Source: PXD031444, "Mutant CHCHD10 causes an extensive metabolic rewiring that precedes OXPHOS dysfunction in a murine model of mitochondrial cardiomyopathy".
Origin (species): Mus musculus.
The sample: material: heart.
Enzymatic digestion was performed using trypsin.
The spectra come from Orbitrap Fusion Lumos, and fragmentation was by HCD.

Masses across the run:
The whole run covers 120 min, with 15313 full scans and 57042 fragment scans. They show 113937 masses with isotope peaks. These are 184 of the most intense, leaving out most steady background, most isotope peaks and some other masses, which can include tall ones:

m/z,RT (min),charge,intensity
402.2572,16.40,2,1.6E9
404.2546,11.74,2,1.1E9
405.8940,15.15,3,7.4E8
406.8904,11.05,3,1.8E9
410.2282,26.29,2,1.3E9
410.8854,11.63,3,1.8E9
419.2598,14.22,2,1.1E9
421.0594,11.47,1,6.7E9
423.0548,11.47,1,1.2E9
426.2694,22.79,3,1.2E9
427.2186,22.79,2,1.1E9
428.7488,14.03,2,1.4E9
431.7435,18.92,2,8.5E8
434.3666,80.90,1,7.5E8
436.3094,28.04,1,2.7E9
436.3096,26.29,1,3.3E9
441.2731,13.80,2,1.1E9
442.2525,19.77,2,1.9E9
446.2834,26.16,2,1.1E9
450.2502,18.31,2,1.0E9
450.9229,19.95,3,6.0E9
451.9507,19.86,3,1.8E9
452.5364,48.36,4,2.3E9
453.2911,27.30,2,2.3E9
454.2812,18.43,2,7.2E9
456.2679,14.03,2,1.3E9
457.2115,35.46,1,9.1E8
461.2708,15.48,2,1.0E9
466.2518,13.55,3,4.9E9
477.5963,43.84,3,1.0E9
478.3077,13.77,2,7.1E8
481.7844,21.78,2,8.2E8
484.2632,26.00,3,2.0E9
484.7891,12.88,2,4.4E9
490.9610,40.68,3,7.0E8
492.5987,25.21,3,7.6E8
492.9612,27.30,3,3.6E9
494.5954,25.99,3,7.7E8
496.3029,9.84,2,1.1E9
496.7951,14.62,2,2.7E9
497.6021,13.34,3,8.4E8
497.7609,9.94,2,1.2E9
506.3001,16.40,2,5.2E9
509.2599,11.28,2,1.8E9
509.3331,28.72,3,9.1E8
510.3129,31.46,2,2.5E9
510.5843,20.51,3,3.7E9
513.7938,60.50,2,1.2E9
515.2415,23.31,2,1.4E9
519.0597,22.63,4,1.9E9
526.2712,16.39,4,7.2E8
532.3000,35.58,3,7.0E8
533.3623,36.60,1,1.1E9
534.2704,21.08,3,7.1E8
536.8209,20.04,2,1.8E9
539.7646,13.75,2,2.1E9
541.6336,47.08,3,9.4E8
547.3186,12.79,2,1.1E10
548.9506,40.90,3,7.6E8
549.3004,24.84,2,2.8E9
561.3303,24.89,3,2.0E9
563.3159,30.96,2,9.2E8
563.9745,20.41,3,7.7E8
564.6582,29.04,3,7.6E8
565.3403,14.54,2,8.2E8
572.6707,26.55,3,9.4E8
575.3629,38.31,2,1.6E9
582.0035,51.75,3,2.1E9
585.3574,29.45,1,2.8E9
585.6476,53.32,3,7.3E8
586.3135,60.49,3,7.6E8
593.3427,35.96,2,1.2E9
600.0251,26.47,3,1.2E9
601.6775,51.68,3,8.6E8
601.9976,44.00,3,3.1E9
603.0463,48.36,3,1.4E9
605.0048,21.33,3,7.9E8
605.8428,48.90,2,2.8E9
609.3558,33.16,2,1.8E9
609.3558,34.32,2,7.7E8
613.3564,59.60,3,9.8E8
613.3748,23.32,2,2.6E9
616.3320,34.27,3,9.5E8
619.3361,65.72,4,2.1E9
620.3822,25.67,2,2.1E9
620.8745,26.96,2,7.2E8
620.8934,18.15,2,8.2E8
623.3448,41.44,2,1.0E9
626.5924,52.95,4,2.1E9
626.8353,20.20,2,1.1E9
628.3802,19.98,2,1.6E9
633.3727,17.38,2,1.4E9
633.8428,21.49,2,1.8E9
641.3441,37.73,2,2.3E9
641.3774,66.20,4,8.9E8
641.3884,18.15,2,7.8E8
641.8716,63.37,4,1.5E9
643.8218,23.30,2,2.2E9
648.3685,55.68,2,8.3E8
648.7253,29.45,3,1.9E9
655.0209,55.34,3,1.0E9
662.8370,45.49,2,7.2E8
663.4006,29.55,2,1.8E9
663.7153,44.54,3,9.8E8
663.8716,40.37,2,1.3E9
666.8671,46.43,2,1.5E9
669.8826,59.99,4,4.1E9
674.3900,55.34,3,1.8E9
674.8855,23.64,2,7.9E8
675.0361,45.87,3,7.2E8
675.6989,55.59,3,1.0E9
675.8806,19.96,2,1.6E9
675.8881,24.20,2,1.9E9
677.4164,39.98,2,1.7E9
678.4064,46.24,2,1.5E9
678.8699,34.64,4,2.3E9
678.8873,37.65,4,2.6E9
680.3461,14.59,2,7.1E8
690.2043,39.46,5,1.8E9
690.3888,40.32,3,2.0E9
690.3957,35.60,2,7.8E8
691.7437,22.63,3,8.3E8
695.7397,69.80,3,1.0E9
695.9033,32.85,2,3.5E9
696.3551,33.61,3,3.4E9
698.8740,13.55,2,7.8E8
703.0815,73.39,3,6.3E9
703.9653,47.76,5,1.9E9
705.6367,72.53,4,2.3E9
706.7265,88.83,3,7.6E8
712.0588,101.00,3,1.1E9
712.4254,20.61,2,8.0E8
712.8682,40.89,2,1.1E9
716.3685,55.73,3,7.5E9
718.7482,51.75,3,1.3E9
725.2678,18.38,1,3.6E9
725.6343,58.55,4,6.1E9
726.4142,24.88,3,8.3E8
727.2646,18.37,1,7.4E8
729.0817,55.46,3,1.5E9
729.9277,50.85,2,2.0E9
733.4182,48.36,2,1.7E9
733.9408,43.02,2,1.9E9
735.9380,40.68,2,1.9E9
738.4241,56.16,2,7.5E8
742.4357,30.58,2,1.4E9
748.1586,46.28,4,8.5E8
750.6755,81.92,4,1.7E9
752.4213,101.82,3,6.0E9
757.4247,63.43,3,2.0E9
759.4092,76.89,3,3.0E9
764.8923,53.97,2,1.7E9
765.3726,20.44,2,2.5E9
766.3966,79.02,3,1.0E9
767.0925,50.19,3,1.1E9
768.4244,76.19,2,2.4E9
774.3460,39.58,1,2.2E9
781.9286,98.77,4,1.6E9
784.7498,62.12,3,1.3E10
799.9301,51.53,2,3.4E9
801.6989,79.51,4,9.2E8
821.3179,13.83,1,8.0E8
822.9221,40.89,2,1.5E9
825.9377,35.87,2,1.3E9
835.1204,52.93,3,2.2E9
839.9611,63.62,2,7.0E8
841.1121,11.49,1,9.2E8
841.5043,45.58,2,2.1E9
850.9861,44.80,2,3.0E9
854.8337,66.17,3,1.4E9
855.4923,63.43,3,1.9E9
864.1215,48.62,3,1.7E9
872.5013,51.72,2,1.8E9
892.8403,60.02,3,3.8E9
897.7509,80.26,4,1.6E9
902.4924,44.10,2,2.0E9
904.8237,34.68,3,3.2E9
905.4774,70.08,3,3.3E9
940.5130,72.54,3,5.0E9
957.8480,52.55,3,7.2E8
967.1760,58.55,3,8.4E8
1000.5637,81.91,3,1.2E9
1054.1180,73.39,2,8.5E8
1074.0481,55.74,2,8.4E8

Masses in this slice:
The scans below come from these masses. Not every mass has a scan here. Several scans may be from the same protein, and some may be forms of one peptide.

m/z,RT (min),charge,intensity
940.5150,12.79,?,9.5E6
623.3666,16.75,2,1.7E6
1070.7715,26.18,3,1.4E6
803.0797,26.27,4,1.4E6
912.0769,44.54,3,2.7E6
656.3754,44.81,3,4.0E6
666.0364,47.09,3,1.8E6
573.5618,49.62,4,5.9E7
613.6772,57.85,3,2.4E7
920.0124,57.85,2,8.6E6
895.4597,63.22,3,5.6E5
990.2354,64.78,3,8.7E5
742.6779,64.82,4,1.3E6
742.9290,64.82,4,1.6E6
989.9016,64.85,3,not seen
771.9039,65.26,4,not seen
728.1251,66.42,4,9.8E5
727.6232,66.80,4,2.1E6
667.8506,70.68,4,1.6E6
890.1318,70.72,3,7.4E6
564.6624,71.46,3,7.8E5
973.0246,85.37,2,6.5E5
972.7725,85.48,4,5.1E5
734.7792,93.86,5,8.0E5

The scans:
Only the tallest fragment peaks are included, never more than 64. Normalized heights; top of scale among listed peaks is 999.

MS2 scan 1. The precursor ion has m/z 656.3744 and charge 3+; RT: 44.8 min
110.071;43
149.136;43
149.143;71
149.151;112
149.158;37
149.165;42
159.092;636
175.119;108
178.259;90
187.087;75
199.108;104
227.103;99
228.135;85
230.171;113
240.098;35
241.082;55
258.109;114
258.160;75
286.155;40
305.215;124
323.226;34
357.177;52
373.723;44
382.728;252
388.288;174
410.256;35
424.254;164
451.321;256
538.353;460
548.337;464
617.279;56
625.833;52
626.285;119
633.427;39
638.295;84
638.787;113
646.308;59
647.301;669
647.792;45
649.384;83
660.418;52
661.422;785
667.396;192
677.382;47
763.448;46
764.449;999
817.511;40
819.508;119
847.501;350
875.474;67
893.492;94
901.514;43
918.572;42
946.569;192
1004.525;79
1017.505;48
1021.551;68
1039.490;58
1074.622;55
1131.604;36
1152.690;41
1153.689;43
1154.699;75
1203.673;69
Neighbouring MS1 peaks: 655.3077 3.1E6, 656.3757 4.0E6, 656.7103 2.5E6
Annotated peaks: [(451.32, "y(1)"), (538.35, "y(2)"), (667.40, "y(3)"), (764.45, "y(4)"), (382.73, "y(4)++"), (893.49, "y(5)"), (1021.55, "y(6)"), (548.34, "b(2)"), (661.42, "b(3)"), (847.50, "b(4)"), (424.25, "b(4)++"), (946.57, "b(5)"), (1074.62, "b(6)"), (1203.67, "b(7)"), (649.38, "y(3)-H2O"), (373.72, "y(4)-H2O++"), (875.47, "y(5)-H2O"), (1004.53, "y(6)-NH3"), (633.43, "a(3)"), (819.51, "a(4)"), (918.57, "a(5)"), (199.11, "internal EP-CO"), (227.10, "internal EP"), (228.14, "internal VQ"), (240.10, "internal QE-H2O"), (258.11, "internal QE"), (258.16, "internal WV-CO"), (286.16, "internal WV"), (357.18, "internal VQE"), (159.09, "imm. W"), (305.22, "tag ion")]
Possible identities:
* K(tmtpro)DIWVQEPESK(tmtpro) (0.98)
Protein: Amine oxidase [flavin-containing] A (Maoa, Q64133)

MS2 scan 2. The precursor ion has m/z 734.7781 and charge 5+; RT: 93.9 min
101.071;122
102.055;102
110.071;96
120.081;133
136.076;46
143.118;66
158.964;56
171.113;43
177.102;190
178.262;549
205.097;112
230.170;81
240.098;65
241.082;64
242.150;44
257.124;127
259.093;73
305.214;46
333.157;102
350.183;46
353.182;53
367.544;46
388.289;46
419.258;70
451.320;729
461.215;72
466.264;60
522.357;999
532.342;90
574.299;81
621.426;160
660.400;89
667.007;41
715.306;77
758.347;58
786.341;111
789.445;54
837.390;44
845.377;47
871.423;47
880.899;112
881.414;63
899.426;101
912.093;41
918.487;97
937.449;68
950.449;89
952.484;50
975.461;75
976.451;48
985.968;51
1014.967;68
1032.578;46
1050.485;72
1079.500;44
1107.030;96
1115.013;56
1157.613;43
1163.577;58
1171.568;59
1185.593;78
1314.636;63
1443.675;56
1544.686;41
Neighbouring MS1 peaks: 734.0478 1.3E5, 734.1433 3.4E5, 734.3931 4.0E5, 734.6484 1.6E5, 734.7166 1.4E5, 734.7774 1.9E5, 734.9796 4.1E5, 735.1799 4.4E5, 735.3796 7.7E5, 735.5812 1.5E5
Annotated peaks: no ion series assigned
Possible identities: unassigned

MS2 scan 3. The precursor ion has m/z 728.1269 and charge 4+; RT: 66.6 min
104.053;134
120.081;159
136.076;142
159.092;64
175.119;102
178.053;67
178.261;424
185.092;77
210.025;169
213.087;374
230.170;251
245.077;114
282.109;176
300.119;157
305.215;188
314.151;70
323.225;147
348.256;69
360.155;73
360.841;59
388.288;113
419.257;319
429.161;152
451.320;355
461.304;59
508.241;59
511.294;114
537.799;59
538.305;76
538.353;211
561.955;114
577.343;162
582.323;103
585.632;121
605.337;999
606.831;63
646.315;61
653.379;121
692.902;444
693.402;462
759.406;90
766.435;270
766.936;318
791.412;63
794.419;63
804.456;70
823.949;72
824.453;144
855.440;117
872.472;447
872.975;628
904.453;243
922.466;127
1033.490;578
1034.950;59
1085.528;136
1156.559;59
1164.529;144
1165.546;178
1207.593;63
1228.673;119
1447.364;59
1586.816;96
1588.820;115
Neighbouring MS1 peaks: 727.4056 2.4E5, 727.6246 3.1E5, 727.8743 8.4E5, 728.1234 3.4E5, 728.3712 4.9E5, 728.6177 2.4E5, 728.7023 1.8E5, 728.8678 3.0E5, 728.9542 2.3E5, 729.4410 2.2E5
Annotated peaks: [(451.32, "y(1)"), (538.35, "y(2)"), (653.38, "y(3)"), (855.44, "y(5)"), (692.90, "y(7)++"), (766.44, "y(8)++"), (511.29, "y(8)+++"), (823.95, "y(9)++"), (872.47, "y(10)++"), (419.26, "b(1)"), (605.34, "b(2)"), (904.45, "b(5)"), (1033.49, "b(6)"), (1164.53, "b(7)"), (577.34, "a(2)"), (185.09, "internal PS"), (213.09, "internal PD"), (245.08, "internal DE"), (282.11, "internal PSD-H2O"), (300.12, "internal PSD"), (360.16, "internal PDF"), (429.16, "internal PSDE"), (104.05, "imm. M"), (120.08, "imm. F"), (159.09, "imm. W"), (305.22, "tag ion"), (693.40, "y(7)++ isotope"), (766.94, "y(8)++ isotope"), (824.45, "y(9)++ isotope"), (872.98, "y(10)++ isotope")]
Possible identities:
* (tmtpro)-NWPSDEMPDFPK(tmtpro)SDDSK(tmtpro) picked at isotope +2 (0.99)
Protein: Rho GTPase-activating protein 1 (Arhgap1, Q5FWK3)

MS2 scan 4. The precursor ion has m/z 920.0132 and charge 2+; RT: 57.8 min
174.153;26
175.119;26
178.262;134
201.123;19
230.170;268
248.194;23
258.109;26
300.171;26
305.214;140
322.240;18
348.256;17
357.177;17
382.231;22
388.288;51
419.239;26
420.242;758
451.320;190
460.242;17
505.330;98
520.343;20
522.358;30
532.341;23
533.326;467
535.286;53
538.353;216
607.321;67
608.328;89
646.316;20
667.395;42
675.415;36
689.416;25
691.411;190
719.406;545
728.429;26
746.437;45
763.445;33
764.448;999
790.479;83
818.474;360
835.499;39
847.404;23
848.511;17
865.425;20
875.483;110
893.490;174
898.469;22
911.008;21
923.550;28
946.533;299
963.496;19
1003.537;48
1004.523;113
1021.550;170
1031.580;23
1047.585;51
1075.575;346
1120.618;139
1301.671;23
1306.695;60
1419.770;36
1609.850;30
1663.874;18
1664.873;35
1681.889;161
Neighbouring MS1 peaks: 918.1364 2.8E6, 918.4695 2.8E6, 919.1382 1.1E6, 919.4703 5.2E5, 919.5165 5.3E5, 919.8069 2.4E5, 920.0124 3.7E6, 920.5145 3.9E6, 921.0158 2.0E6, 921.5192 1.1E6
Relative to scan 1, the neutral mass is about 128.09 Da lighter. Shared peaks include scan 1's y(1), y(2), y(3), y(4), y(5) and y(6). Moved by the same mass: that scan's b(2) to 420.24 (b(1) here), b(3) to 533.33 (b(2) here), b(4) to 719.41 (b(3) here), b(5) to 818.47 (b(4) here), b(6) to 946.53 (b(5) here).
Annotated peaks: [(451.32, "y(1)"), (538.35, "y(2)"), (667.40, "y(3)"), (764.45, "y(4)"), (893.49, "y(5)"), (1021.55, "y(6)"), (1120.62, "y(7)"), (1306.70, "y(8)"), (1419.77, "y(9)"), (420.24, "b(1)"), (533.33, "b(2)"), (719.41, "b(3)"), (818.47, "b(4)"), (946.53, "b(5)"), (1075.58, "b(6)"), (1301.67, "b(8)"), (520.34, "y(2)-H2O"), (746.44, "y(4)-H2O"), (875.48, "y(5)-H2O"), (1003.54, "y(6)-H2O"), (1004.52, "y(6)-NH3"), (505.33, "a(2)"), (691.41, "a(3)"), (790.48, "a(4)"), (1047.59, "a(6)"), (911.01, "p-H2O++"), (258.11, "internal QE"), (300.17, "internal IW"), (357.18, "internal VQE"), (305.21, "tag ion")]
Possible identities:
* (tmtpro)-DIWVQEPESK(tmtpro) (0.99)
Protein: Amine oxidase [flavin-containing] A (Maoa, Q64133)

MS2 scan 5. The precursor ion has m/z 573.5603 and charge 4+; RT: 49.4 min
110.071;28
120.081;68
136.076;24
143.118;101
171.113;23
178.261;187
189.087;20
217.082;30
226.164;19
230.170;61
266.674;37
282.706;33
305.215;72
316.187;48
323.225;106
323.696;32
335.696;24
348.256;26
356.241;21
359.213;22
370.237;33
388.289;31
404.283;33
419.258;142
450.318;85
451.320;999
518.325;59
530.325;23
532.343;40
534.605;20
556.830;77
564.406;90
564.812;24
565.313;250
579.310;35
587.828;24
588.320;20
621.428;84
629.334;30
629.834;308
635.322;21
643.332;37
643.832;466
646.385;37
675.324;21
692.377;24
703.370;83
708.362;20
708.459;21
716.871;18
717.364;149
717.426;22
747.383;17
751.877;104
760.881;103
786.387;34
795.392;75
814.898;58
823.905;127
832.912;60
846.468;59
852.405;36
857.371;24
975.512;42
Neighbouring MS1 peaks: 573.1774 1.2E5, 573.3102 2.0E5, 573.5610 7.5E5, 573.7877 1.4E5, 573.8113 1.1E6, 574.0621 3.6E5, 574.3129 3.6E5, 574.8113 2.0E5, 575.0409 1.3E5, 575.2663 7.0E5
Annotated peaks: no ion series assigned
Possible identities: no reliable match

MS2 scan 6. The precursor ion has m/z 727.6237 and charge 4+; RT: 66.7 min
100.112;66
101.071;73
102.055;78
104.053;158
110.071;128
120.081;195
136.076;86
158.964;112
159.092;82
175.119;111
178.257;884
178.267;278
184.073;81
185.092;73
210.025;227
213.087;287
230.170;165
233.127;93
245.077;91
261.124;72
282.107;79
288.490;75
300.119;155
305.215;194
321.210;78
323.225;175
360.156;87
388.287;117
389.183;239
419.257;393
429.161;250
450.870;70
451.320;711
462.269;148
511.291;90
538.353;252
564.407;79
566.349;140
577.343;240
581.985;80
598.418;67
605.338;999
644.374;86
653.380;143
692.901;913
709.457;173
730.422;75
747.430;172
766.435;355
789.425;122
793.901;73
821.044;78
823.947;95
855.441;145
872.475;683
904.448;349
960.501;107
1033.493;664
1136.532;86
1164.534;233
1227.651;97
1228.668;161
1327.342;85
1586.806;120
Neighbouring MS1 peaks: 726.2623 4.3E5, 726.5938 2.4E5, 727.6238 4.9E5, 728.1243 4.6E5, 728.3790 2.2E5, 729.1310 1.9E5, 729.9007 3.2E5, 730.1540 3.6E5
Annotated peaks: [(451.32, "y(1)"), (538.35, "y(2)"), (653.38, "y(3)"), (855.44, "y(5)"), (644.37, "y(6)++"), (692.90, "y(7)++"), (462.27, "y(7)+++"), (766.44, "y(8)++"), (511.29, "y(8)+++"), (823.95, "y(9)++"), (872.48, "y(10)++"), (581.99, "y(10)+++"), (419.26, "b(1)"), (605.34, "b(2)"), (789.43, "b(4)"), (904.45, "b(5)"), (1033.49, "b(6)"), (1164.53, "b(7)"), (577.34, "a(2)"), (1136.53, "a(7)"), (185.09, "internal PS"), (213.09, "internal PD"), (245.08, "internal DE"), (282.11, "internal PSD-H2O"), (300.12, "internal PSD"), (360.16, "internal PDF"), (429.16, "internal PSDE"), (102.06, "imm. E"), (104.05, "imm. M"), (120.08, "imm. F"), (159.09, "imm. W"), (305.22, "tag ion")]
Possible identities:
* (tmtpro)-NWPSDEMPDFPK(tmtpro)SDDSK(tmtpro) (0.99)
Protein: Rho GTPase-activating protein 1 (Arhgap1, Q5FWK3)

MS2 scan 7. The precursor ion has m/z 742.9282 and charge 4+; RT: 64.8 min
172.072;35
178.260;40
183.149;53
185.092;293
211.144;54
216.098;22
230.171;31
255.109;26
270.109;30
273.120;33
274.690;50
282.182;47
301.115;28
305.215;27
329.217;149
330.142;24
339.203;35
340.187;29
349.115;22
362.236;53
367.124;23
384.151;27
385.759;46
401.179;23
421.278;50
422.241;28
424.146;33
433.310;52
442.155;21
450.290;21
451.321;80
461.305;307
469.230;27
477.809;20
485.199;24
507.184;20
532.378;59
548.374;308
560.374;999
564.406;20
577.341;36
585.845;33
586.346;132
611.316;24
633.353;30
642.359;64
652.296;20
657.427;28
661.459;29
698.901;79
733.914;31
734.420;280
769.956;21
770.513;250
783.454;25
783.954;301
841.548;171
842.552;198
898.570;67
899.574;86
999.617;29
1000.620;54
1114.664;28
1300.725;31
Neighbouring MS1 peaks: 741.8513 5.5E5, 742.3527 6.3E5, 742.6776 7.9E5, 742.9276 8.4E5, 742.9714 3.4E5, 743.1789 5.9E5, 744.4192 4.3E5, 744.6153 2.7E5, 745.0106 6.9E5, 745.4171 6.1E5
Annotated peaks: [(451.32, "y(1)"), (548.37, "y(2)"), (274.69, "y(2)++"), (661.46, "y(3)"), (362.24, "b(1)"), (642.36, "b(7)++"), (698.90, "b(8)++"), (734.42, "b(9)++"), (783.95, "b(10)++"), (433.31, "y(1)-H2O"), (633.35, "b(7)-H2O++"), (421.28, "a(2)"), (255.11, "internal NSA-H2O"), (273.12, "internal NSA"), (282.18, "internal ALP"), (340.19, "internal PLE"), (469.23, "internal PLEE"), (305.22, "tag ion")]
Possible identities:
* (tmtpro)-GSGK(tmtpro)DETIAVPLEENSALPK(tmtpro) picked at isotope +1 (0.90)
Protein: Kinesin-like protein KIF13A (Kif13a, Q9EQW7)

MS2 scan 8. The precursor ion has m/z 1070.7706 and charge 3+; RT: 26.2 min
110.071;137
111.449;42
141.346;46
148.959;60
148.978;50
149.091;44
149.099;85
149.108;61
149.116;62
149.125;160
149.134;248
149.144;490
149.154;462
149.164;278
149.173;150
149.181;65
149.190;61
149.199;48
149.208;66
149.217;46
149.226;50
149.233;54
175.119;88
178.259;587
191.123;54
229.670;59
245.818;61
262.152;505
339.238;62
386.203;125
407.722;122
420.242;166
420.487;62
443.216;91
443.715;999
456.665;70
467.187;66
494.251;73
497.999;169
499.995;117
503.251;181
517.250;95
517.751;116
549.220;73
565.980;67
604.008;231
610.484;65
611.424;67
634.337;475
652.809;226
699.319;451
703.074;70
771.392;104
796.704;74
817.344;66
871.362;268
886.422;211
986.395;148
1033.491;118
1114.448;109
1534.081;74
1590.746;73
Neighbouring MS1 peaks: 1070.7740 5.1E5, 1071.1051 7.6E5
Annotated peaks: [(175.12, "y(1)"), (262.15, "y(2)"), (699.32, "y(6)"), (871.36, "y(8)"), (986.40, "y(9)"), (1114.45, "y(10)"), (420.24, "b(1)"), (634.34, "b(3)"), (771.39, "b(4)"), (386.20, "b(4)++"), (886.42, "b(5)"), (443.72, "b(5)++"), (1033.49, "b(6)"), (517.25, "b(6)++"), (652.81, "b(9)++"), (549.22, "y(10)-NH3++"), (467.19, "internal VDHD"), (110.07, "imm. H"), (517.75, "b(6)++ isotope")]
Possible identities:
* (tmtpro)-DVDHDFVGDAC(cam)DSDQDQDGDGHQDSR picked at isotope +1 (0.90)
Protein: Cartilage oligomeric matrix protein (Comp, Q9R0G6)

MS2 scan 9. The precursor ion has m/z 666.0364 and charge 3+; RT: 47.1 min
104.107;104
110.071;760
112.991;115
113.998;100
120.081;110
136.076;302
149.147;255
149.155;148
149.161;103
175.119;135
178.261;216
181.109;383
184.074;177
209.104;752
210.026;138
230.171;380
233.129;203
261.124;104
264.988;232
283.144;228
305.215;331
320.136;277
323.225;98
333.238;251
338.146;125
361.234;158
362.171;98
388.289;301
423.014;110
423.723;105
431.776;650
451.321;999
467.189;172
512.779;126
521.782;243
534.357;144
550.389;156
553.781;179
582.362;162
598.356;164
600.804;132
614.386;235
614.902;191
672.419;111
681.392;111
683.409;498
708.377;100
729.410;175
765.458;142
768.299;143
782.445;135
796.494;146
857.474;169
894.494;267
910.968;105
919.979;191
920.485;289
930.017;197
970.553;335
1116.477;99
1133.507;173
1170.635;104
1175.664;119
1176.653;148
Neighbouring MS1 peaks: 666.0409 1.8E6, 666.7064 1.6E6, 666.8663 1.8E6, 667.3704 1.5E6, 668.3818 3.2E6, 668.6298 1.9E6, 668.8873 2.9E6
Annotated peaks: [(451.32, "y(1)"), (582.36, "y(2)"), (683.41, "y(3)"), (796.49, "y(4)"), (614.90, "y(5)++"), (672.42, "y(6)++"), (765.46, "y(7)++"), (894.49, "y(9)++"), (930.02, "y(10)++"), (209.10, "b(2)"), (338.15, "b(3)"), (467.19, "b(4)"), (768.30, "b(6)"), (600.80, "b(7)++"), (320.14, "b(3)-H2O"), (181.11, "a(2)"), (110.07, "imm. H"), (305.22, "tag ion")]
Possible identities:
* HAEEWDK(tmtpro)ITMK(tmtpro) (0.99)
Protein: Amine oxidase [flavin-containing] A (Maoa, Q64133)

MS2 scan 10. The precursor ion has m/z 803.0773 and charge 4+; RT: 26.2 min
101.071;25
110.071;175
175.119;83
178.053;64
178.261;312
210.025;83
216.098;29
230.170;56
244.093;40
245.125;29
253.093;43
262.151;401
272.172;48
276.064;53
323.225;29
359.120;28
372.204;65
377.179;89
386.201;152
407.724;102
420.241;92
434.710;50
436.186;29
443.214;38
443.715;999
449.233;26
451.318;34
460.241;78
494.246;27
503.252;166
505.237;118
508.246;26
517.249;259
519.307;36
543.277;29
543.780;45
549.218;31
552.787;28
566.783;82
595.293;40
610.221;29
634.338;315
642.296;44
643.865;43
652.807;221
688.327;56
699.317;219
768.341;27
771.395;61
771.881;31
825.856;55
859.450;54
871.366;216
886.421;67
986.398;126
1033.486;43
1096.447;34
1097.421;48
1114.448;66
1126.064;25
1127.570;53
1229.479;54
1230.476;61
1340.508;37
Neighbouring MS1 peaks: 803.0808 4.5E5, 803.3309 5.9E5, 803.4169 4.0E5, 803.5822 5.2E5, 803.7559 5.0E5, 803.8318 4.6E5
Annotated peaks: [(175.12, "y(1)"), (262.15, "y(2)"), (377.18, "y(3)"), (505.24, "y(4)"), (642.30, "y(5)"), (699.32, "y(6)"), (871.37, "y(8)"), (436.19, "y(8)++"), (986.40, "y(9)"), (1114.45, "y(10)"), (1229.48, "y(11)"), (420.24, "b(1)"), (519.31, "b(2)"), (634.34, "b(3)"), (771.40, "b(4)"), (386.20, "b(4)++"), (886.42, "b(5)"), (443.72, "b(5)++"), (1033.49, "b(6)"), (517.25, "b(6)++"), (566.78, "b(7)++"), (595.29, "b(8)++"), (652.81, "b(9)++"), (688.33, "b(10)++"), (768.34, "b(11)++"), (825.86, "b(12)++"), (245.13, "y(2)-NH3"), (1096.45, "y(10)-H2O"), (1097.42, "y(10)-NH3"), (549.22, "y(10)-NH3++"), (1340.51, "y(12)-NH3"), (434.71, "b(5)-H2O++"), (508.25, "b(6)-H2O++"), (216.10, "internal DQ-CO"), (244.09, "internal DQ"), (253.09, "internal DH"), (276.06, "internal C(cam)D"), (359.12, "internal DQD"), (101.07, "imm. Q"), (110.07, "imm. H"), (1230.48, "y(11) isotope")]
Possible identities:
* (tmtpro)-DVDHDFVGDAC(cam)DSDQDQDGDGHQDSR (0.99)
Protein: Cartilage oligomeric matrix protein (Comp, Q9R0G6)

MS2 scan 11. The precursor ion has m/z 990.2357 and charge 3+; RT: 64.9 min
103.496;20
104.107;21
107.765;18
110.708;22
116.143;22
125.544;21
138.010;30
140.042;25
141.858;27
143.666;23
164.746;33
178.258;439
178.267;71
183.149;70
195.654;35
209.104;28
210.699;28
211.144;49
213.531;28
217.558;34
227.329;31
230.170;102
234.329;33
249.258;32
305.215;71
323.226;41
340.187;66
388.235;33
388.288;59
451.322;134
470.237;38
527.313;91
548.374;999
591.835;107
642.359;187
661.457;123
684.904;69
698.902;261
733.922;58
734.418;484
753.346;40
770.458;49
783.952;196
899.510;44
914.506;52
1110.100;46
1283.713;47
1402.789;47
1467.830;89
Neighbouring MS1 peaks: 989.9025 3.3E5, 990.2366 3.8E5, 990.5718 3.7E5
Annotated peaks: [(451.32, "y(1)"), (548.37, "y(2)"), (661.46, "y(3)"), (527.31, "b(5)++"), (591.84, "b(6)++"), (1283.71, "b(7)"), (642.36, "b(7)++"), (698.90, "b(8)++"), (1467.83, "b(9)"), (734.42, "b(9)++"), (783.95, "b(10)++"), (183.15, "internal PL-CO"), (211.14, "internal PL"), (340.19, "internal PLE"), (305.22, "tag ion")]
Possible identities:
* (tmtpro)-GSGK(tmtpro)DETIAVPLEENSALPK(tmtpro) picked at isotope +1 (0.85)
Protein: Kinesin-like protein KIF13A (Kif13a, Q9EQW7)

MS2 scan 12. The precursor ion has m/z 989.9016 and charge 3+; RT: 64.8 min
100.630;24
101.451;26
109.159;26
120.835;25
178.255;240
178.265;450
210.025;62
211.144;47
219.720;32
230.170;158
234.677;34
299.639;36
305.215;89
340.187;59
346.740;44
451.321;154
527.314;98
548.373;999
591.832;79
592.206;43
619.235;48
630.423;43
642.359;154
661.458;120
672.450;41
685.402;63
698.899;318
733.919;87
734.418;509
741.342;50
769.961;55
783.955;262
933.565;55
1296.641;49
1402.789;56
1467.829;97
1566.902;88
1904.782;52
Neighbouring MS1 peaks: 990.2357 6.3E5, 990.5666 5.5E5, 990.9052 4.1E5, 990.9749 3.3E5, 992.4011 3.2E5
Annotated peaks: [(451.32, "y(1)"), (548.37, "y(2)"), (661.46, "y(3)"), (933.57, "y(6)"), (527.31, "b(5)++"), (591.83, "b(6)++"), (642.36, "b(7)++"), (698.90, "b(8)++"), (1467.83, "b(9)"), (734.42, "b(9)++"), (1566.90, "b(10)"), (783.96, "b(10)++"), (211.14, "internal PL"), (340.19, "internal PLE"), (305.22, "tag ion")]
Possible identities:
* (tmtpro)-GSGK(tmtpro)DETIAVPLEENSALPK(tmtpro) (0.99)
Protein: Kinesin-like protein KIF13A (Kif13a, Q9EQW7)

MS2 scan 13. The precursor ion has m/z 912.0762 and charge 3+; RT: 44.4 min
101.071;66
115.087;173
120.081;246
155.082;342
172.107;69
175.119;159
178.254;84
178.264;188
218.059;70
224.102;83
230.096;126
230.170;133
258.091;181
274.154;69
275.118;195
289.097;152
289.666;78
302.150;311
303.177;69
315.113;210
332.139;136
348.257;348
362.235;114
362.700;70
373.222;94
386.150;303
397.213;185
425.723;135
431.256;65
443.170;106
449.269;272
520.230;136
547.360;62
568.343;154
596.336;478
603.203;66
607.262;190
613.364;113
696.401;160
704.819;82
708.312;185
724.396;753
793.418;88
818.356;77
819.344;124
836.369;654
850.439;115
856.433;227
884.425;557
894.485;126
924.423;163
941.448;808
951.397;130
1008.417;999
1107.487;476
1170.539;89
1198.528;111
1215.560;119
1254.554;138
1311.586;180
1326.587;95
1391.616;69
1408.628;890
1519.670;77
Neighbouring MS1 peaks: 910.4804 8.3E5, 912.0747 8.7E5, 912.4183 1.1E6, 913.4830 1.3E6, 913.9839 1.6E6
Annotated peaks: [(175.12, "y(1)"), (303.18, "y(2)"), (520.23, "y(4)"), (607.26, "y(5)"), (708.31, "y(6)"), (836.37, "y(7)"), (951.40, "y(8)"), (1008.42, "y(9)"), (1107.49, "y(10)"), (1254.55, "y(11)"), (1311.59, "y(12)"), (1408.63, "y(13)"), (704.82, "y(13)++"), (362.24, "b(1)"), (449.27, "b(2)"), (596.34, "b(3)"), (724.40, "b(4)"), (884.43, "b(5)"), (941.45, "b(6)"), (1198.53, "b(8)"), (1326.59, "b(9)"), (818.36, "y(7)-H2O"), (819.34, "y(7)-NH3"), (1519.67, "y(14)-NH3"), (431.26, "b(2)-H2O"), (924.42, "b(6)-NH3"), (568.34, "a(3)"), (696.40, "a(4)"), (856.43, "a(5)"), (1170.54, "a(8)"), (155.08, "internal GP"), (218.06, "internal C(cam)G"), (230.10, "internal PC(cam)-CO"), (258.09, "internal PC(cam)"), (289.10, "internal QC(cam)"), (302.15, "internal PGF"), (315.11, "internal C(cam)GP"), (386.15, "internal PC(cam)Q"), (443.17, "internal QC(cam)GP"), (101.07, "imm. Q"), (120.08, "imm. F")]
Possible identities:
* (tmtpro)-GSFQC(cam)GPC(cam)QPGFVGDQTSGC(cam)QR (0.99)
Protein: Cartilage oligomeric matrix protein (Comp, Q9R0G6)

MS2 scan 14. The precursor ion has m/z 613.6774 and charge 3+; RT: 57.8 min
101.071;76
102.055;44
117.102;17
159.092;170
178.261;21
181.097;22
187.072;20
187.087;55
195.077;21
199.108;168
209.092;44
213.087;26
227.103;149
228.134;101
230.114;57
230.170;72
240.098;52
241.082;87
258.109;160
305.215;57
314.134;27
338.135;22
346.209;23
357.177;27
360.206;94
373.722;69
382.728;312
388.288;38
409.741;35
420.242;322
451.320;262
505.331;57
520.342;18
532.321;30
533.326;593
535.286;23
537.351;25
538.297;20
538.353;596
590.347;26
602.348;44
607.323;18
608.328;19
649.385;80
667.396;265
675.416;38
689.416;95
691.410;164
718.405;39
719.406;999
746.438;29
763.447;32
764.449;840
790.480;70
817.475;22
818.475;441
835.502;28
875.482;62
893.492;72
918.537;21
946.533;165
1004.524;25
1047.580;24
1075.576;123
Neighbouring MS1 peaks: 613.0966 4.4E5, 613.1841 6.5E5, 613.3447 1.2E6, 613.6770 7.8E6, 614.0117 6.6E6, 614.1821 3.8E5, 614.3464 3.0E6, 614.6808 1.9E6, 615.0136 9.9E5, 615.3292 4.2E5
Same neutral mass as scan 4, at another charge and at about the same time. The peaks in common include that scan's b(4), b(5), b(6), y(1), y(2), y(3), y(4) and y(5).
Annotated peaks: [(451.32, "y(1)"), (538.35, "y(2)"), (667.40, "y(3)"), (764.45, "y(4)"), (382.73, "y(4)++"), (893.49, "y(5)"), (420.24, "b(1)"), (533.33, "b(2)"), (719.41, "b(3)"), (818.48, "b(4)"), (946.53, "b(5)"), (1075.58, "b(6)"), (520.34, "y(2)-H2O"), (649.39, "y(3)-H2O"), (746.44, "y(4)-H2O"), (373.72, "y(4)-H2O++"), (875.48, "y(5)-H2O"), (1004.52, "y(6)-NH3"), (505.33, "a(2)"), (691.41, "a(3)"), (790.48, "a(4)"), (918.54, "a(5)"), (1047.58, "a(6)"), (199.11, "internal EP-CO"), (209.09, "internal EP-H2O"), (227.10, "internal EP"), (228.13, "internal VQ"), (230.11, "internal QE-CO"), (240.10, "internal QE-H2O"), (258.11, "internal QE"), (314.13, "internal PES"), (357.18, "internal VQE"), (101.07, "imm. Q"), (102.06, "imm. E"), (159.09, "imm. W"), (305.22, "tag ion")]
Possible identities:
* (tmtpro)-DIWVQEPESK(tmtpro) (0.99)
Protein: Amine oxidase [flavin-containing] A (Maoa, Q64133)

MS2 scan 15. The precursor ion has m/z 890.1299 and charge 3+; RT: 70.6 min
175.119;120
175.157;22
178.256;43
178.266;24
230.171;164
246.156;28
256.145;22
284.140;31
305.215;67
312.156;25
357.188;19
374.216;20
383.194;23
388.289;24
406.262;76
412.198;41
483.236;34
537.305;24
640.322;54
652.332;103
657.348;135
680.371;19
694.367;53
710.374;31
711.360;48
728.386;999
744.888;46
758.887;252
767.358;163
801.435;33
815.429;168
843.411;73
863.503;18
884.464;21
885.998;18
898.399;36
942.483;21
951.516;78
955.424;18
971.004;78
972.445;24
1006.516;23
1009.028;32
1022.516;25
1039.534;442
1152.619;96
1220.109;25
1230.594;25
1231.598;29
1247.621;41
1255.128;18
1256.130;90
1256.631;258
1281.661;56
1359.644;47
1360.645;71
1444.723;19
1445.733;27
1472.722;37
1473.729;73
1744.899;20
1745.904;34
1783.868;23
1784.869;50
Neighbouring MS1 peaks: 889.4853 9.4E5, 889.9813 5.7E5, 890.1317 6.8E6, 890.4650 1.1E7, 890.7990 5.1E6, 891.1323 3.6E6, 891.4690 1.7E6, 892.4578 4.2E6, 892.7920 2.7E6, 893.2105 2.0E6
Annotated peaks: [(175.12, "y(1)"), (246.16, "y(2)"), (374.22, "y(3)"), (657.35, "y(5)"), (728.39, "y(6)"), (843.41, "y(7)"), (942.48, "y(8)"), (1039.53, "y(9)"), (1152.62, "y(10)"), (1281.66, "y(11)"), (886.00, "y(13)++"), (951.52, "y(14)++"), (1009.03, "y(15)++"), (406.26, "b(1)"), (537.31, "b(2)"), (652.33, "b(3)"), (767.36, "b(4)"), (898.40, "b(5)"), (955.42, "b(6)"), (694.37, "b(7)++"), (758.89, "b(8)++"), (815.43, "b(9)++"), (971.00, "b(12)++"), (1006.52, "b(13)++"), (357.19, "y(3)-NH3"), (640.32, "y(5)-NH3"), (711.36, "y(6)-NH3"), (1022.52, "y(9)-NH3"), (256.15, "internal PW-CO"), (284.14, "internal PW"), (312.16, "internal PVD"), (383.19, "internal PVDA"), (412.20, "internal PWQ"), (483.24, "internal APWQ"), (305.22, "tag ion")]
Possible identities:
* (tmtpro)-TMDDMGK(tmtpro)EIPVDAPWQAR (0.99)
Protein: Amine oxidase [flavin-containing] A (Maoa, Q64133)

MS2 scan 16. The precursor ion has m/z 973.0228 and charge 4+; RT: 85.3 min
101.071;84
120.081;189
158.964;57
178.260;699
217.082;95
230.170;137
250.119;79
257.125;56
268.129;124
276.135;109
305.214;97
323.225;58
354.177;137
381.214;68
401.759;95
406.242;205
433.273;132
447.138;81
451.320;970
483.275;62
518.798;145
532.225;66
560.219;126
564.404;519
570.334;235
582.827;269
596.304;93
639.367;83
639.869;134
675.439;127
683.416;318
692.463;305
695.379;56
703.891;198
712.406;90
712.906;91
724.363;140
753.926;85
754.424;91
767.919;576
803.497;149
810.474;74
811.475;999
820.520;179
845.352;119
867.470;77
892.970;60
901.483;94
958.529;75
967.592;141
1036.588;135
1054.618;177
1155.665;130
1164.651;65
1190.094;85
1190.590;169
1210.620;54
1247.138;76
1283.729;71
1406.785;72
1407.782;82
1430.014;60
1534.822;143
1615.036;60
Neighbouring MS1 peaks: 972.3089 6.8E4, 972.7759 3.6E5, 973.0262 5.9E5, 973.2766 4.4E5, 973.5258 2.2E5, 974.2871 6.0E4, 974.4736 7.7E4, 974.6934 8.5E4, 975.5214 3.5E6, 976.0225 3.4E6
Annotated peaks: [(451.32, "y(1)"), (564.40, "y(2)"), (692.46, "y(3)"), (820.52, "y(4)"), (967.59, "y(5)"), (1054.62, "y(6)"), (1155.67, "y(7)"), (1283.73, "y(8)"), (433.27, "b(1)"), (570.33, "b(2)"), (683.42, "b(3)"), (811.48, "b(4)"), (406.24, "b(4)++"), (483.28, "b(6)++"), (1036.59, "b(7)"), (518.80, "b(7)++"), (1164.65, "b(8)"), (582.83, "b(8)++"), (639.37, "b(9)++"), (1406.79, "b(10)"), (703.89, "b(10)++"), (1534.82, "b(11)"), (767.92, "b(11)++"), (1190.09, "b(19)++"), (675.44, "y(3)-NH3"), (803.50, "y(4)-NH3"), (695.38, "b(10)-NH3++"), (901.48, "b(14)-H2O++"), (217.08, "internal SE"), (257.13, "internal QQ"), (276.14, "internal FQ"), (354.18, "internal QPGA"), (447.14, "internal SEDD"), (596.30, "internal PGAQLE"), (101.07, "imm. Q"), (120.08, "imm. F"), (305.21, "tag ion"), (639.87, "b(9)++ isotope"), (1190.59, "b(19)++ isotope"), (1407.78, "b(10) isotope")]
Possible identities:
* (tmtpro)-QHLQPGAQLEQPTSISEDDLIQTSFQQLK(tmtpro) picked at isotope +1 (0.99)
Protein: Telomerase protein component 1 (Tep1, P97499)

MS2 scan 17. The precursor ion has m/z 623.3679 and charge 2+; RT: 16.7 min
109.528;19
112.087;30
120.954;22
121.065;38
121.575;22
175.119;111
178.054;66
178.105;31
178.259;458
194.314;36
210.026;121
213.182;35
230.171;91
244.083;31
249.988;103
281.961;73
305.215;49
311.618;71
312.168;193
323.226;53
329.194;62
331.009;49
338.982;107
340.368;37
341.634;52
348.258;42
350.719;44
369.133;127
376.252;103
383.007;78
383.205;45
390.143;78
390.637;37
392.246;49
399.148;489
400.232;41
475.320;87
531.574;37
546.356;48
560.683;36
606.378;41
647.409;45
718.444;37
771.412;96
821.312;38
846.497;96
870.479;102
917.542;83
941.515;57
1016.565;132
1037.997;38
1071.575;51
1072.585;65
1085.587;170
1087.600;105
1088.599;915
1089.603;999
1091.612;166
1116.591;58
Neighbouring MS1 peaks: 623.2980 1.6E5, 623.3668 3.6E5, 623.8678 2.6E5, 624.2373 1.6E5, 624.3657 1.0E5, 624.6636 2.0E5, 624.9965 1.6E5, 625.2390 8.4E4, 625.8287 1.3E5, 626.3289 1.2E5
Annotated peaks: [(175.12, "y(1)"), (329.19, "y(3)"), (400.23, "y(4)"), (771.41, "y(8)"), (870.48, "y(9)"), (376.25, "b(1)"), (475.32, "b(2)"), (546.36, "b(3)"), (647.41, "b(4)"), (718.44, "b(5)"), (846.50, "b(6)"), (917.54, "b(7)"), (312.17, "y(3)-NH3"), (383.21, "y(4)-NH3"), (348.26, "a(1)"), (112.09, "imm. R-NH3"), (305.22, "tag ion")]
Possible identities:
* (tmtpro)-AVATAQAPGR (0.99)
Protein: Telomerase protein component 1 (Tep1, P97499)

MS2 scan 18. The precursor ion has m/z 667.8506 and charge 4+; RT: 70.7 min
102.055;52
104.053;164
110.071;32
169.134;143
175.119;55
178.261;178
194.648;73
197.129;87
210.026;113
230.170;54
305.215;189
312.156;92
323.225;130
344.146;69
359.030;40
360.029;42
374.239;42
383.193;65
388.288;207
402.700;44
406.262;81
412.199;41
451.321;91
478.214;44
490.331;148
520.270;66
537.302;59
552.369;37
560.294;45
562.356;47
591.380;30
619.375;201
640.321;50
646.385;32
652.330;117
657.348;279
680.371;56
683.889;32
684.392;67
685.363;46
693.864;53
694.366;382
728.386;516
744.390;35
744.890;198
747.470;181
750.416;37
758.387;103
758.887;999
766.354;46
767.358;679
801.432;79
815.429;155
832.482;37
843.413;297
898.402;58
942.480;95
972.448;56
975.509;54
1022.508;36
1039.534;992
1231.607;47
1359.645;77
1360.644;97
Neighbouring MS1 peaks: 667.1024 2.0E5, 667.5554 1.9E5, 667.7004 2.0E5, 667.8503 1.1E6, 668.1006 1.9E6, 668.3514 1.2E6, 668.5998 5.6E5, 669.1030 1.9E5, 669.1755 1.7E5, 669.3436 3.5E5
The same neutral mass as scan 15, at another charge and at about the same time. Shared peaks include scan 15's b(8)++, b(9)++, y(1), y(5), y(6), y(7), y(8) and y(9).
Annotated peaks: [(175.12, "y(1)"), (560.29, "y(4)"), (657.35, "y(5)"), (728.39, "y(6)"), (843.41, "y(7)"), (942.48, "y(8)"), (1039.53, "y(9)"), (520.27, "y(9)++"), (406.26, "b(1)"), (537.30, "b(2)"), (652.33, "b(3)"), (767.36, "b(4)"), (898.40, "b(5)"), (694.37, "b(7)++"), (758.89, "b(8)++"), (815.43, "b(9)++"), (640.32, "y(5)-NH3"), (1022.51, "y(9)-NH3"), (685.36, "b(7)-H2O++"), (169.13, "internal PV-CO"), (197.13, "internal PV"), (312.16, "internal PVD"), (383.19, "internal PVDA"), (412.20, "internal PWQ"), (490.33, "internal GK(tmtpro)"), (562.36, "internal K(tmtpro)E"), (619.38, "internal GK(tmtpro)E"), (750.42, "internal MGK(tmtpro)E"), (102.06, "imm. E"), (104.05, "imm. M"), (305.22, "tag ion")]
Possible identities:
* (tmtpro)-TMDDMGK(tmtpro)EIPVDAPWQAR (0.99)
Protein: Amine oxidase [flavin-containing] A (Maoa, Q64133)

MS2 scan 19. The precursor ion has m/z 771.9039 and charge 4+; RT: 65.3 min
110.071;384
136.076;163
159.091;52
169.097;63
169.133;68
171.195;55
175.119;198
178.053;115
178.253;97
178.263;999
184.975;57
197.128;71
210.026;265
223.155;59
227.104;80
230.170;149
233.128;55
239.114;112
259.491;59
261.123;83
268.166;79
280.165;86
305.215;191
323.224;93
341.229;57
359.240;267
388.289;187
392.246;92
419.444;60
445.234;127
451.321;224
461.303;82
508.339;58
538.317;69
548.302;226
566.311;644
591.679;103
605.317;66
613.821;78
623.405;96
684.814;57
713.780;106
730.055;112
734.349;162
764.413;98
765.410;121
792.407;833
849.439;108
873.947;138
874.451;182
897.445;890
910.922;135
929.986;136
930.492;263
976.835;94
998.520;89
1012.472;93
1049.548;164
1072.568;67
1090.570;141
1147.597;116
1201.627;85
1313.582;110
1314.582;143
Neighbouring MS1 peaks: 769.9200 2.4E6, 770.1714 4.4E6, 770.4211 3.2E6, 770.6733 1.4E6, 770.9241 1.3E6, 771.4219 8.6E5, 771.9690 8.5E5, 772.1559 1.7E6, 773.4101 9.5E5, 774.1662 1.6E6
Annotated peaks: [(175.12, "y(1)"), (359.24, "y(3)"), (897.45, "y(7)"), (1012.47, "y(8)"), (1313.58, "y(10)"), (929.99, "y(12)++"), (998.52, "y(13)++"), (392.25, "b(1)"), (566.31, "b(3)"), (792.41, "b(5)"), (613.82, "b(9)++"), (730.06, "b(14)+++"), (341.23, "y(3)-H2O"), (548.30, "b(3)-H2O"), (538.32, "a(3)"), (764.41, "a(5)"), (169.13, "internal PV-CO"), (197.13, "internal PV"), (227.10, "internal PE"), (233.13, "internal PY-CO"), (239.11, "internal TH"), (261.12, "internal PY"), (849.44, "internal K(tmtpro)WDD"), (110.07, "imm. H"), (136.08, "imm. Y"), (159.09, "imm. W"), (305.22, "tag ion"), (930.49, "y(12)++ isotope"), (1314.58, "y(10) isotope")]
Possible identities:
* (tmtpro)-SSSPEPVTHLK(tmtpro)WDDPYYDIAR (0.99)
Protein: Rho GTPase-activating protein 1 (Arhgap1, Q5FWK3)

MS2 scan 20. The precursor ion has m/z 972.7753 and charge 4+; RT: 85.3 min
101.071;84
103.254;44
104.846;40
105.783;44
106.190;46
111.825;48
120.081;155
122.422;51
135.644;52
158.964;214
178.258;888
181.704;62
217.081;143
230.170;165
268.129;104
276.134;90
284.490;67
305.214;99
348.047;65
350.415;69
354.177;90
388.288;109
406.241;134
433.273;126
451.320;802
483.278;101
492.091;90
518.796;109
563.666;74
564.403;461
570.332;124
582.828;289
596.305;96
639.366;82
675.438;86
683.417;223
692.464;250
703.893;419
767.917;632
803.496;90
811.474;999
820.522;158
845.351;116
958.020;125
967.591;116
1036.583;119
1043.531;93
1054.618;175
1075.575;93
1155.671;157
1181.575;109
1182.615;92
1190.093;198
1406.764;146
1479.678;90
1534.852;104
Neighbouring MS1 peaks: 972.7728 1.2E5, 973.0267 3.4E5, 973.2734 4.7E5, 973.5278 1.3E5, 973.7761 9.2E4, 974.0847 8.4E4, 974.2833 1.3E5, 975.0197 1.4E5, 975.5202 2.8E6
Annotated peaks: [(451.32, "y(1)"), (564.40, "y(2)"), (692.46, "y(3)"), (820.52, "y(4)"), (967.59, "y(5)"), (1054.62, "y(6)"), (1155.67, "y(7)"), (433.27, "b(1)"), (570.33, "b(2)"), (683.42, "b(3)"), (811.47, "b(4)"), (406.24, "b(4)++"), (483.28, "b(6)++"), (1036.58, "b(7)"), (518.80, "b(7)++"), (582.83, "b(8)++"), (639.37, "b(9)++"), (1406.76, "b(10)"), (703.89, "b(10)++"), (767.92, "b(11)++"), (1190.09, "b(19)++"), (675.44, "y(3)-NH3"), (803.50, "y(4)-NH3"), (958.02, "b(15)-H2O++"), (1181.58, "b(19)-NH3++"), (217.08, "internal SE"), (276.13, "internal FQ"), (354.18, "internal QPGA"), (596.31, "internal PGAQLE"), (101.07, "imm. Q"), (120.08, "imm. F"), (305.21, "tag ion")]
Possible identities:
* (tmtpro)-QHLQPGAQLEQPTSISEDDLIQTSFQQLK(tmtpro) (0.99)
Protein: Telomerase protein component 1 (Tep1, P97499)

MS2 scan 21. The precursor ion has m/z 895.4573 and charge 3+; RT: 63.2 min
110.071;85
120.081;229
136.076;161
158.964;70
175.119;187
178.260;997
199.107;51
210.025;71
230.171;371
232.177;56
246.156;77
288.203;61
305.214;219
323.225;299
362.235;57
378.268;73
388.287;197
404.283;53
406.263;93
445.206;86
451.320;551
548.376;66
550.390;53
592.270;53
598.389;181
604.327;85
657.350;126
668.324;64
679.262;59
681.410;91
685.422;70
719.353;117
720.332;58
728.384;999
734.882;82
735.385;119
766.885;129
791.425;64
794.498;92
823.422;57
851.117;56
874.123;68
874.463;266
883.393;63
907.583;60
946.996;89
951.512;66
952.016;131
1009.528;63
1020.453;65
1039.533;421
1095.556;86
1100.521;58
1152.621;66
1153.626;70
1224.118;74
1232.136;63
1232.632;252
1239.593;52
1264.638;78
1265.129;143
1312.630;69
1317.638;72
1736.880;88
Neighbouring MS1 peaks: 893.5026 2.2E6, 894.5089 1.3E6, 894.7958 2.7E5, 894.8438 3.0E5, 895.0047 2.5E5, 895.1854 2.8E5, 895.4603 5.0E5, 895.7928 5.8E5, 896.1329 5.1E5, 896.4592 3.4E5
Relative to scan 18, this peptide measures about 15.98 Da heavier. The peaks in common include that scan's b(1), y(1), y(5), y(6) and y(9). Moved by the same mass, divided by the ion's charge: scan 18's b(8)++ to 766.89, b(9)++ to 823.42.
Annotated peaks: [(175.12, "y(1)"), (246.16, "y(2)"), (657.35, "y(5)"), (728.38, "y(6)"), (1039.53, "y(9)"), (1152.62, "y(10)"), (951.51, "y(14)++"), (406.26, "b(1)"), (668.32, "b(3)"), (766.89, "b(8)++"), (823.42, "b(9)++"), (1264.64, "y(11)-NH3"), (604.33, "b(3)-CH4SO"), (719.35, "b(4)-CH4SO"), (378.27, "a(1)"), (874.12, "p-CH4SO+++"), (305.21, "tag ion"), (952.02, "y(14)++ isotope"), (1153.63, "y(10) isotope")]
Possible identities:
* (tmtpro)-TM(ox)DDMGK(tmtpro)EIPVDAPWQAR (0.90)
Protein: Amine oxidase [flavin-containing] A (Maoa, Q64133)

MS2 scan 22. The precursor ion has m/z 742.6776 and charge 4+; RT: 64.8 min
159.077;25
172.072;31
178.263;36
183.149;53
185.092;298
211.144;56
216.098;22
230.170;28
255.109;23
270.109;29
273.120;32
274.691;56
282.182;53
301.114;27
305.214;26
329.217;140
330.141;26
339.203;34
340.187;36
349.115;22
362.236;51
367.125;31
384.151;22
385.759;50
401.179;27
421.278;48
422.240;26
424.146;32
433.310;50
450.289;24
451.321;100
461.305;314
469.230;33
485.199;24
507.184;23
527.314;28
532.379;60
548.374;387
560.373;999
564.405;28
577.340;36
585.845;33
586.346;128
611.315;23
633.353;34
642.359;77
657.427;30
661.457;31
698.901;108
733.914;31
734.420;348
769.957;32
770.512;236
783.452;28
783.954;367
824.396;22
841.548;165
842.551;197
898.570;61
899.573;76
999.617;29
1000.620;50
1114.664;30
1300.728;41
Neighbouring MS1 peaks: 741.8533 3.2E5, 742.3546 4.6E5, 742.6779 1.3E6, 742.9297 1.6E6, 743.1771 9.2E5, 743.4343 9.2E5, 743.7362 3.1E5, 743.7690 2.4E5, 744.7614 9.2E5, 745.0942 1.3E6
The same neutral mass as scan 12, at another charge and at about the same time. The peaks in common include scan 12's b(5)++, b(7)++, b(8)++, b(9)++, b(10)++, y(1), y(2) and y(3).
Annotated peaks: [(451.32, "y(1)"), (548.37, "y(2)"), (274.69, "y(2)++"), (661.46, "y(3)"), (362.24, "b(1)"), (527.31, "b(5)++"), (642.36, "b(7)++"), (698.90, "b(8)++"), (734.42, "b(9)++"), (783.95, "b(10)++"), (433.31, "y(1)-H2O"), (633.35, "b(7)-H2O++"), (421.28, "a(2)"), (255.11, "internal NSA-H2O"), (273.12, "internal NSA"), (282.18, "internal ALP"), (340.19, "internal PLE"), (469.23, "internal PLEE"), (305.21, "tag ion")]
Possible identities:
* (tmtpro)-GSGK(tmtpro)DETIAVPLEENSALPK(tmtpro) (0.90)
Protein: Kinesin-like protein KIF13A (Kif13a, Q9EQW7)

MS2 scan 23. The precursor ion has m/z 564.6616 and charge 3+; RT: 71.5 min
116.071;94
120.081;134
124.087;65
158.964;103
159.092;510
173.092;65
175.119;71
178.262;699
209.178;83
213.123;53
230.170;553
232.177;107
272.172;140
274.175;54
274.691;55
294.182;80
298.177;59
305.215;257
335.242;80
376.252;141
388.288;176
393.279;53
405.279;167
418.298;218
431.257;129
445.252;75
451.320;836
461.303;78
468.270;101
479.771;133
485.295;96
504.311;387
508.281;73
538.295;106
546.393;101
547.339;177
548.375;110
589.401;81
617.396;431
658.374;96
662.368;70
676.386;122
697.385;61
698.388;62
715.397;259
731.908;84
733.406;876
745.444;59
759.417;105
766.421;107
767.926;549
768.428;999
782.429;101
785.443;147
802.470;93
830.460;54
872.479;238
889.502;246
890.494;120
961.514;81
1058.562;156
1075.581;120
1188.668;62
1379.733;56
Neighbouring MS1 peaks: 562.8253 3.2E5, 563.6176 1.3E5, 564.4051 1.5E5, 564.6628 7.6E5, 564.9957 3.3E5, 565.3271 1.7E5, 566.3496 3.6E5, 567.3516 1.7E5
Annotated peaks: [(175.12, "y(1)"), (272.17, "y(2)"), (485.30, "y(4)"), (745.44, "y(6)"), (802.47, "y(7)"), (889.50, "y(8)"), (445.25, "y(8)++"), (1075.58, "y(9)"), (538.30, "y(9)++"), (1188.67, "y(10)"), (376.25, "b(1)"), (504.31, "b(2)"), (617.40, "b(3)"), (468.27, "y(4)-NH3"), (785.44, "y(7)-NH3"), (1058.56, "y(9)-NH3"), (589.40, "a(3)"), (120.08, "imm. F"), (159.09, "imm. W"), (305.22, "tag ion")]
Possible identities:
* (tmtpro)-AQLWSGFLGRPR (0.99)
Protein: Telomerase protein component 1 (Tep1, P97499)

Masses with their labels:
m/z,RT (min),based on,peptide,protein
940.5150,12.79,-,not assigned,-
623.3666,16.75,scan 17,(tmtpro)-AVATAQAPGR,Tep1
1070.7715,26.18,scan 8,(tmtpro)-DVDHDFVGDAC(cam)DSDQDQDGDGHQDSR picked at isotope +1,Comp
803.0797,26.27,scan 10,(tmtpro)-DVDHDFVGDAC(cam)DSDQDQDGDGHQDSR,Comp
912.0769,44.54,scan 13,(tmtpro)-GSFQC(cam)GPC(cam)QPGFVGDQTSGC(cam)QR,Comp
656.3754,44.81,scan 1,K(tmtpro)DIWVQEPESK(tmtpro),Maoa
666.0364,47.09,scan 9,HAEEWDK(tmtpro)ITMK(tmtpro),Maoa
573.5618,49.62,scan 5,not assigned,-
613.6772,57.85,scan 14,(tmtpro)-DIWVQEPESK(tmtpro),Maoa
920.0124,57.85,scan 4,(tmtpro)-DIWVQEPESK(tmtpro),Maoa
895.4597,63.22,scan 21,(tmtpro)-TM(ox)DDMGK(tmtpro)EIPVDAPWQAR,Maoa
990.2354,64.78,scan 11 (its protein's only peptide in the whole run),(tmtpro)-GSGK(tmtpro)DETIAVPLEENSALPK(tmtpro) picked at isotope +1,Kif13a (rests on one peptide)
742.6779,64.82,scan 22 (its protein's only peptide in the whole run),(tmtpro)-GSGK(tmtpro)DETIAVPLEENSALPK(tmtpro),Kif13a (rests on one peptide)
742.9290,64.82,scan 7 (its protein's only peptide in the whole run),(tmtpro)-GSGK(tmtpro)DETIAVPLEENSALPK(tmtpro) picked at isotope +1,Kif13a (rests on one peptide)
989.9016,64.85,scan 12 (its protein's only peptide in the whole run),(tmtpro)-GSGK(tmtpro)DETIAVPLEENSALPK(tmtpro),Kif13a (rests on one peptide)
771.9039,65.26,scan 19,(tmtpro)-SSSPEPVTHLK(tmtpro)WDDPYYDIAR,Arhgap1
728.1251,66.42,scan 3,(tmtpro)-NWPSDEMPDFPK(tmtpro)SDDSK(tmtpro) picked at isotope +2,Arhgap1
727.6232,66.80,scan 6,(tmtpro)-NWPSDEMPDFPK(tmtpro)SDDSK(tmtpro),Arhgap1
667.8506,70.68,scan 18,(tmtpro)-TMDDMGK(tmtpro)EIPVDAPWQAR,Maoa
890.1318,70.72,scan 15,(tmtpro)-TMDDMGK(tmtpro)EIPVDAPWQAR,Maoa
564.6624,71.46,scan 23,(tmtpro)-AQLWSGFLGRPR,Tep1
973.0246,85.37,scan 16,(tmtpro)-QHLQPGAQLEQPTSISEDDLIQTSFQQLK(tmtpro) picked at isotope +1,Tep1
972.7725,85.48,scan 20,(tmtpro)-QHLQPGAQLEQPTSISEDDLIQTSFQQLK(tmtpro),Tep1
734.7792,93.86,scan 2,not assigned,-

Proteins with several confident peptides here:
- Scans 1, 4, 9, 14, 15, 18 and 21: 4 peptides of Amine oxidase [flavin-containing] A (Maoa, Q64133). These scans cover residues 130-158 and 469-479 of its 526 residues.
- Scans 3, 6 and 19: 2 peptides of Rho GTPase-activating protein 1 (Arhgap1, Q5FWK3). These scans cover residues 32-69 of its 439 residues.
- Scans 8, 10 and 13: 2 peptides of Cartilage oligomeric matrix protein (Comp, Q9R0G6). These scans cover residues 200-221 and 418-443 of its 755 residues.
- Scans 16, 17, 20 and 23: 3 peptides of Telomerase protein component 1 (Tep1, P97499). These scans cover residues 1119-1147, 1915-1926 and 2319-2328 of its 2629 residues.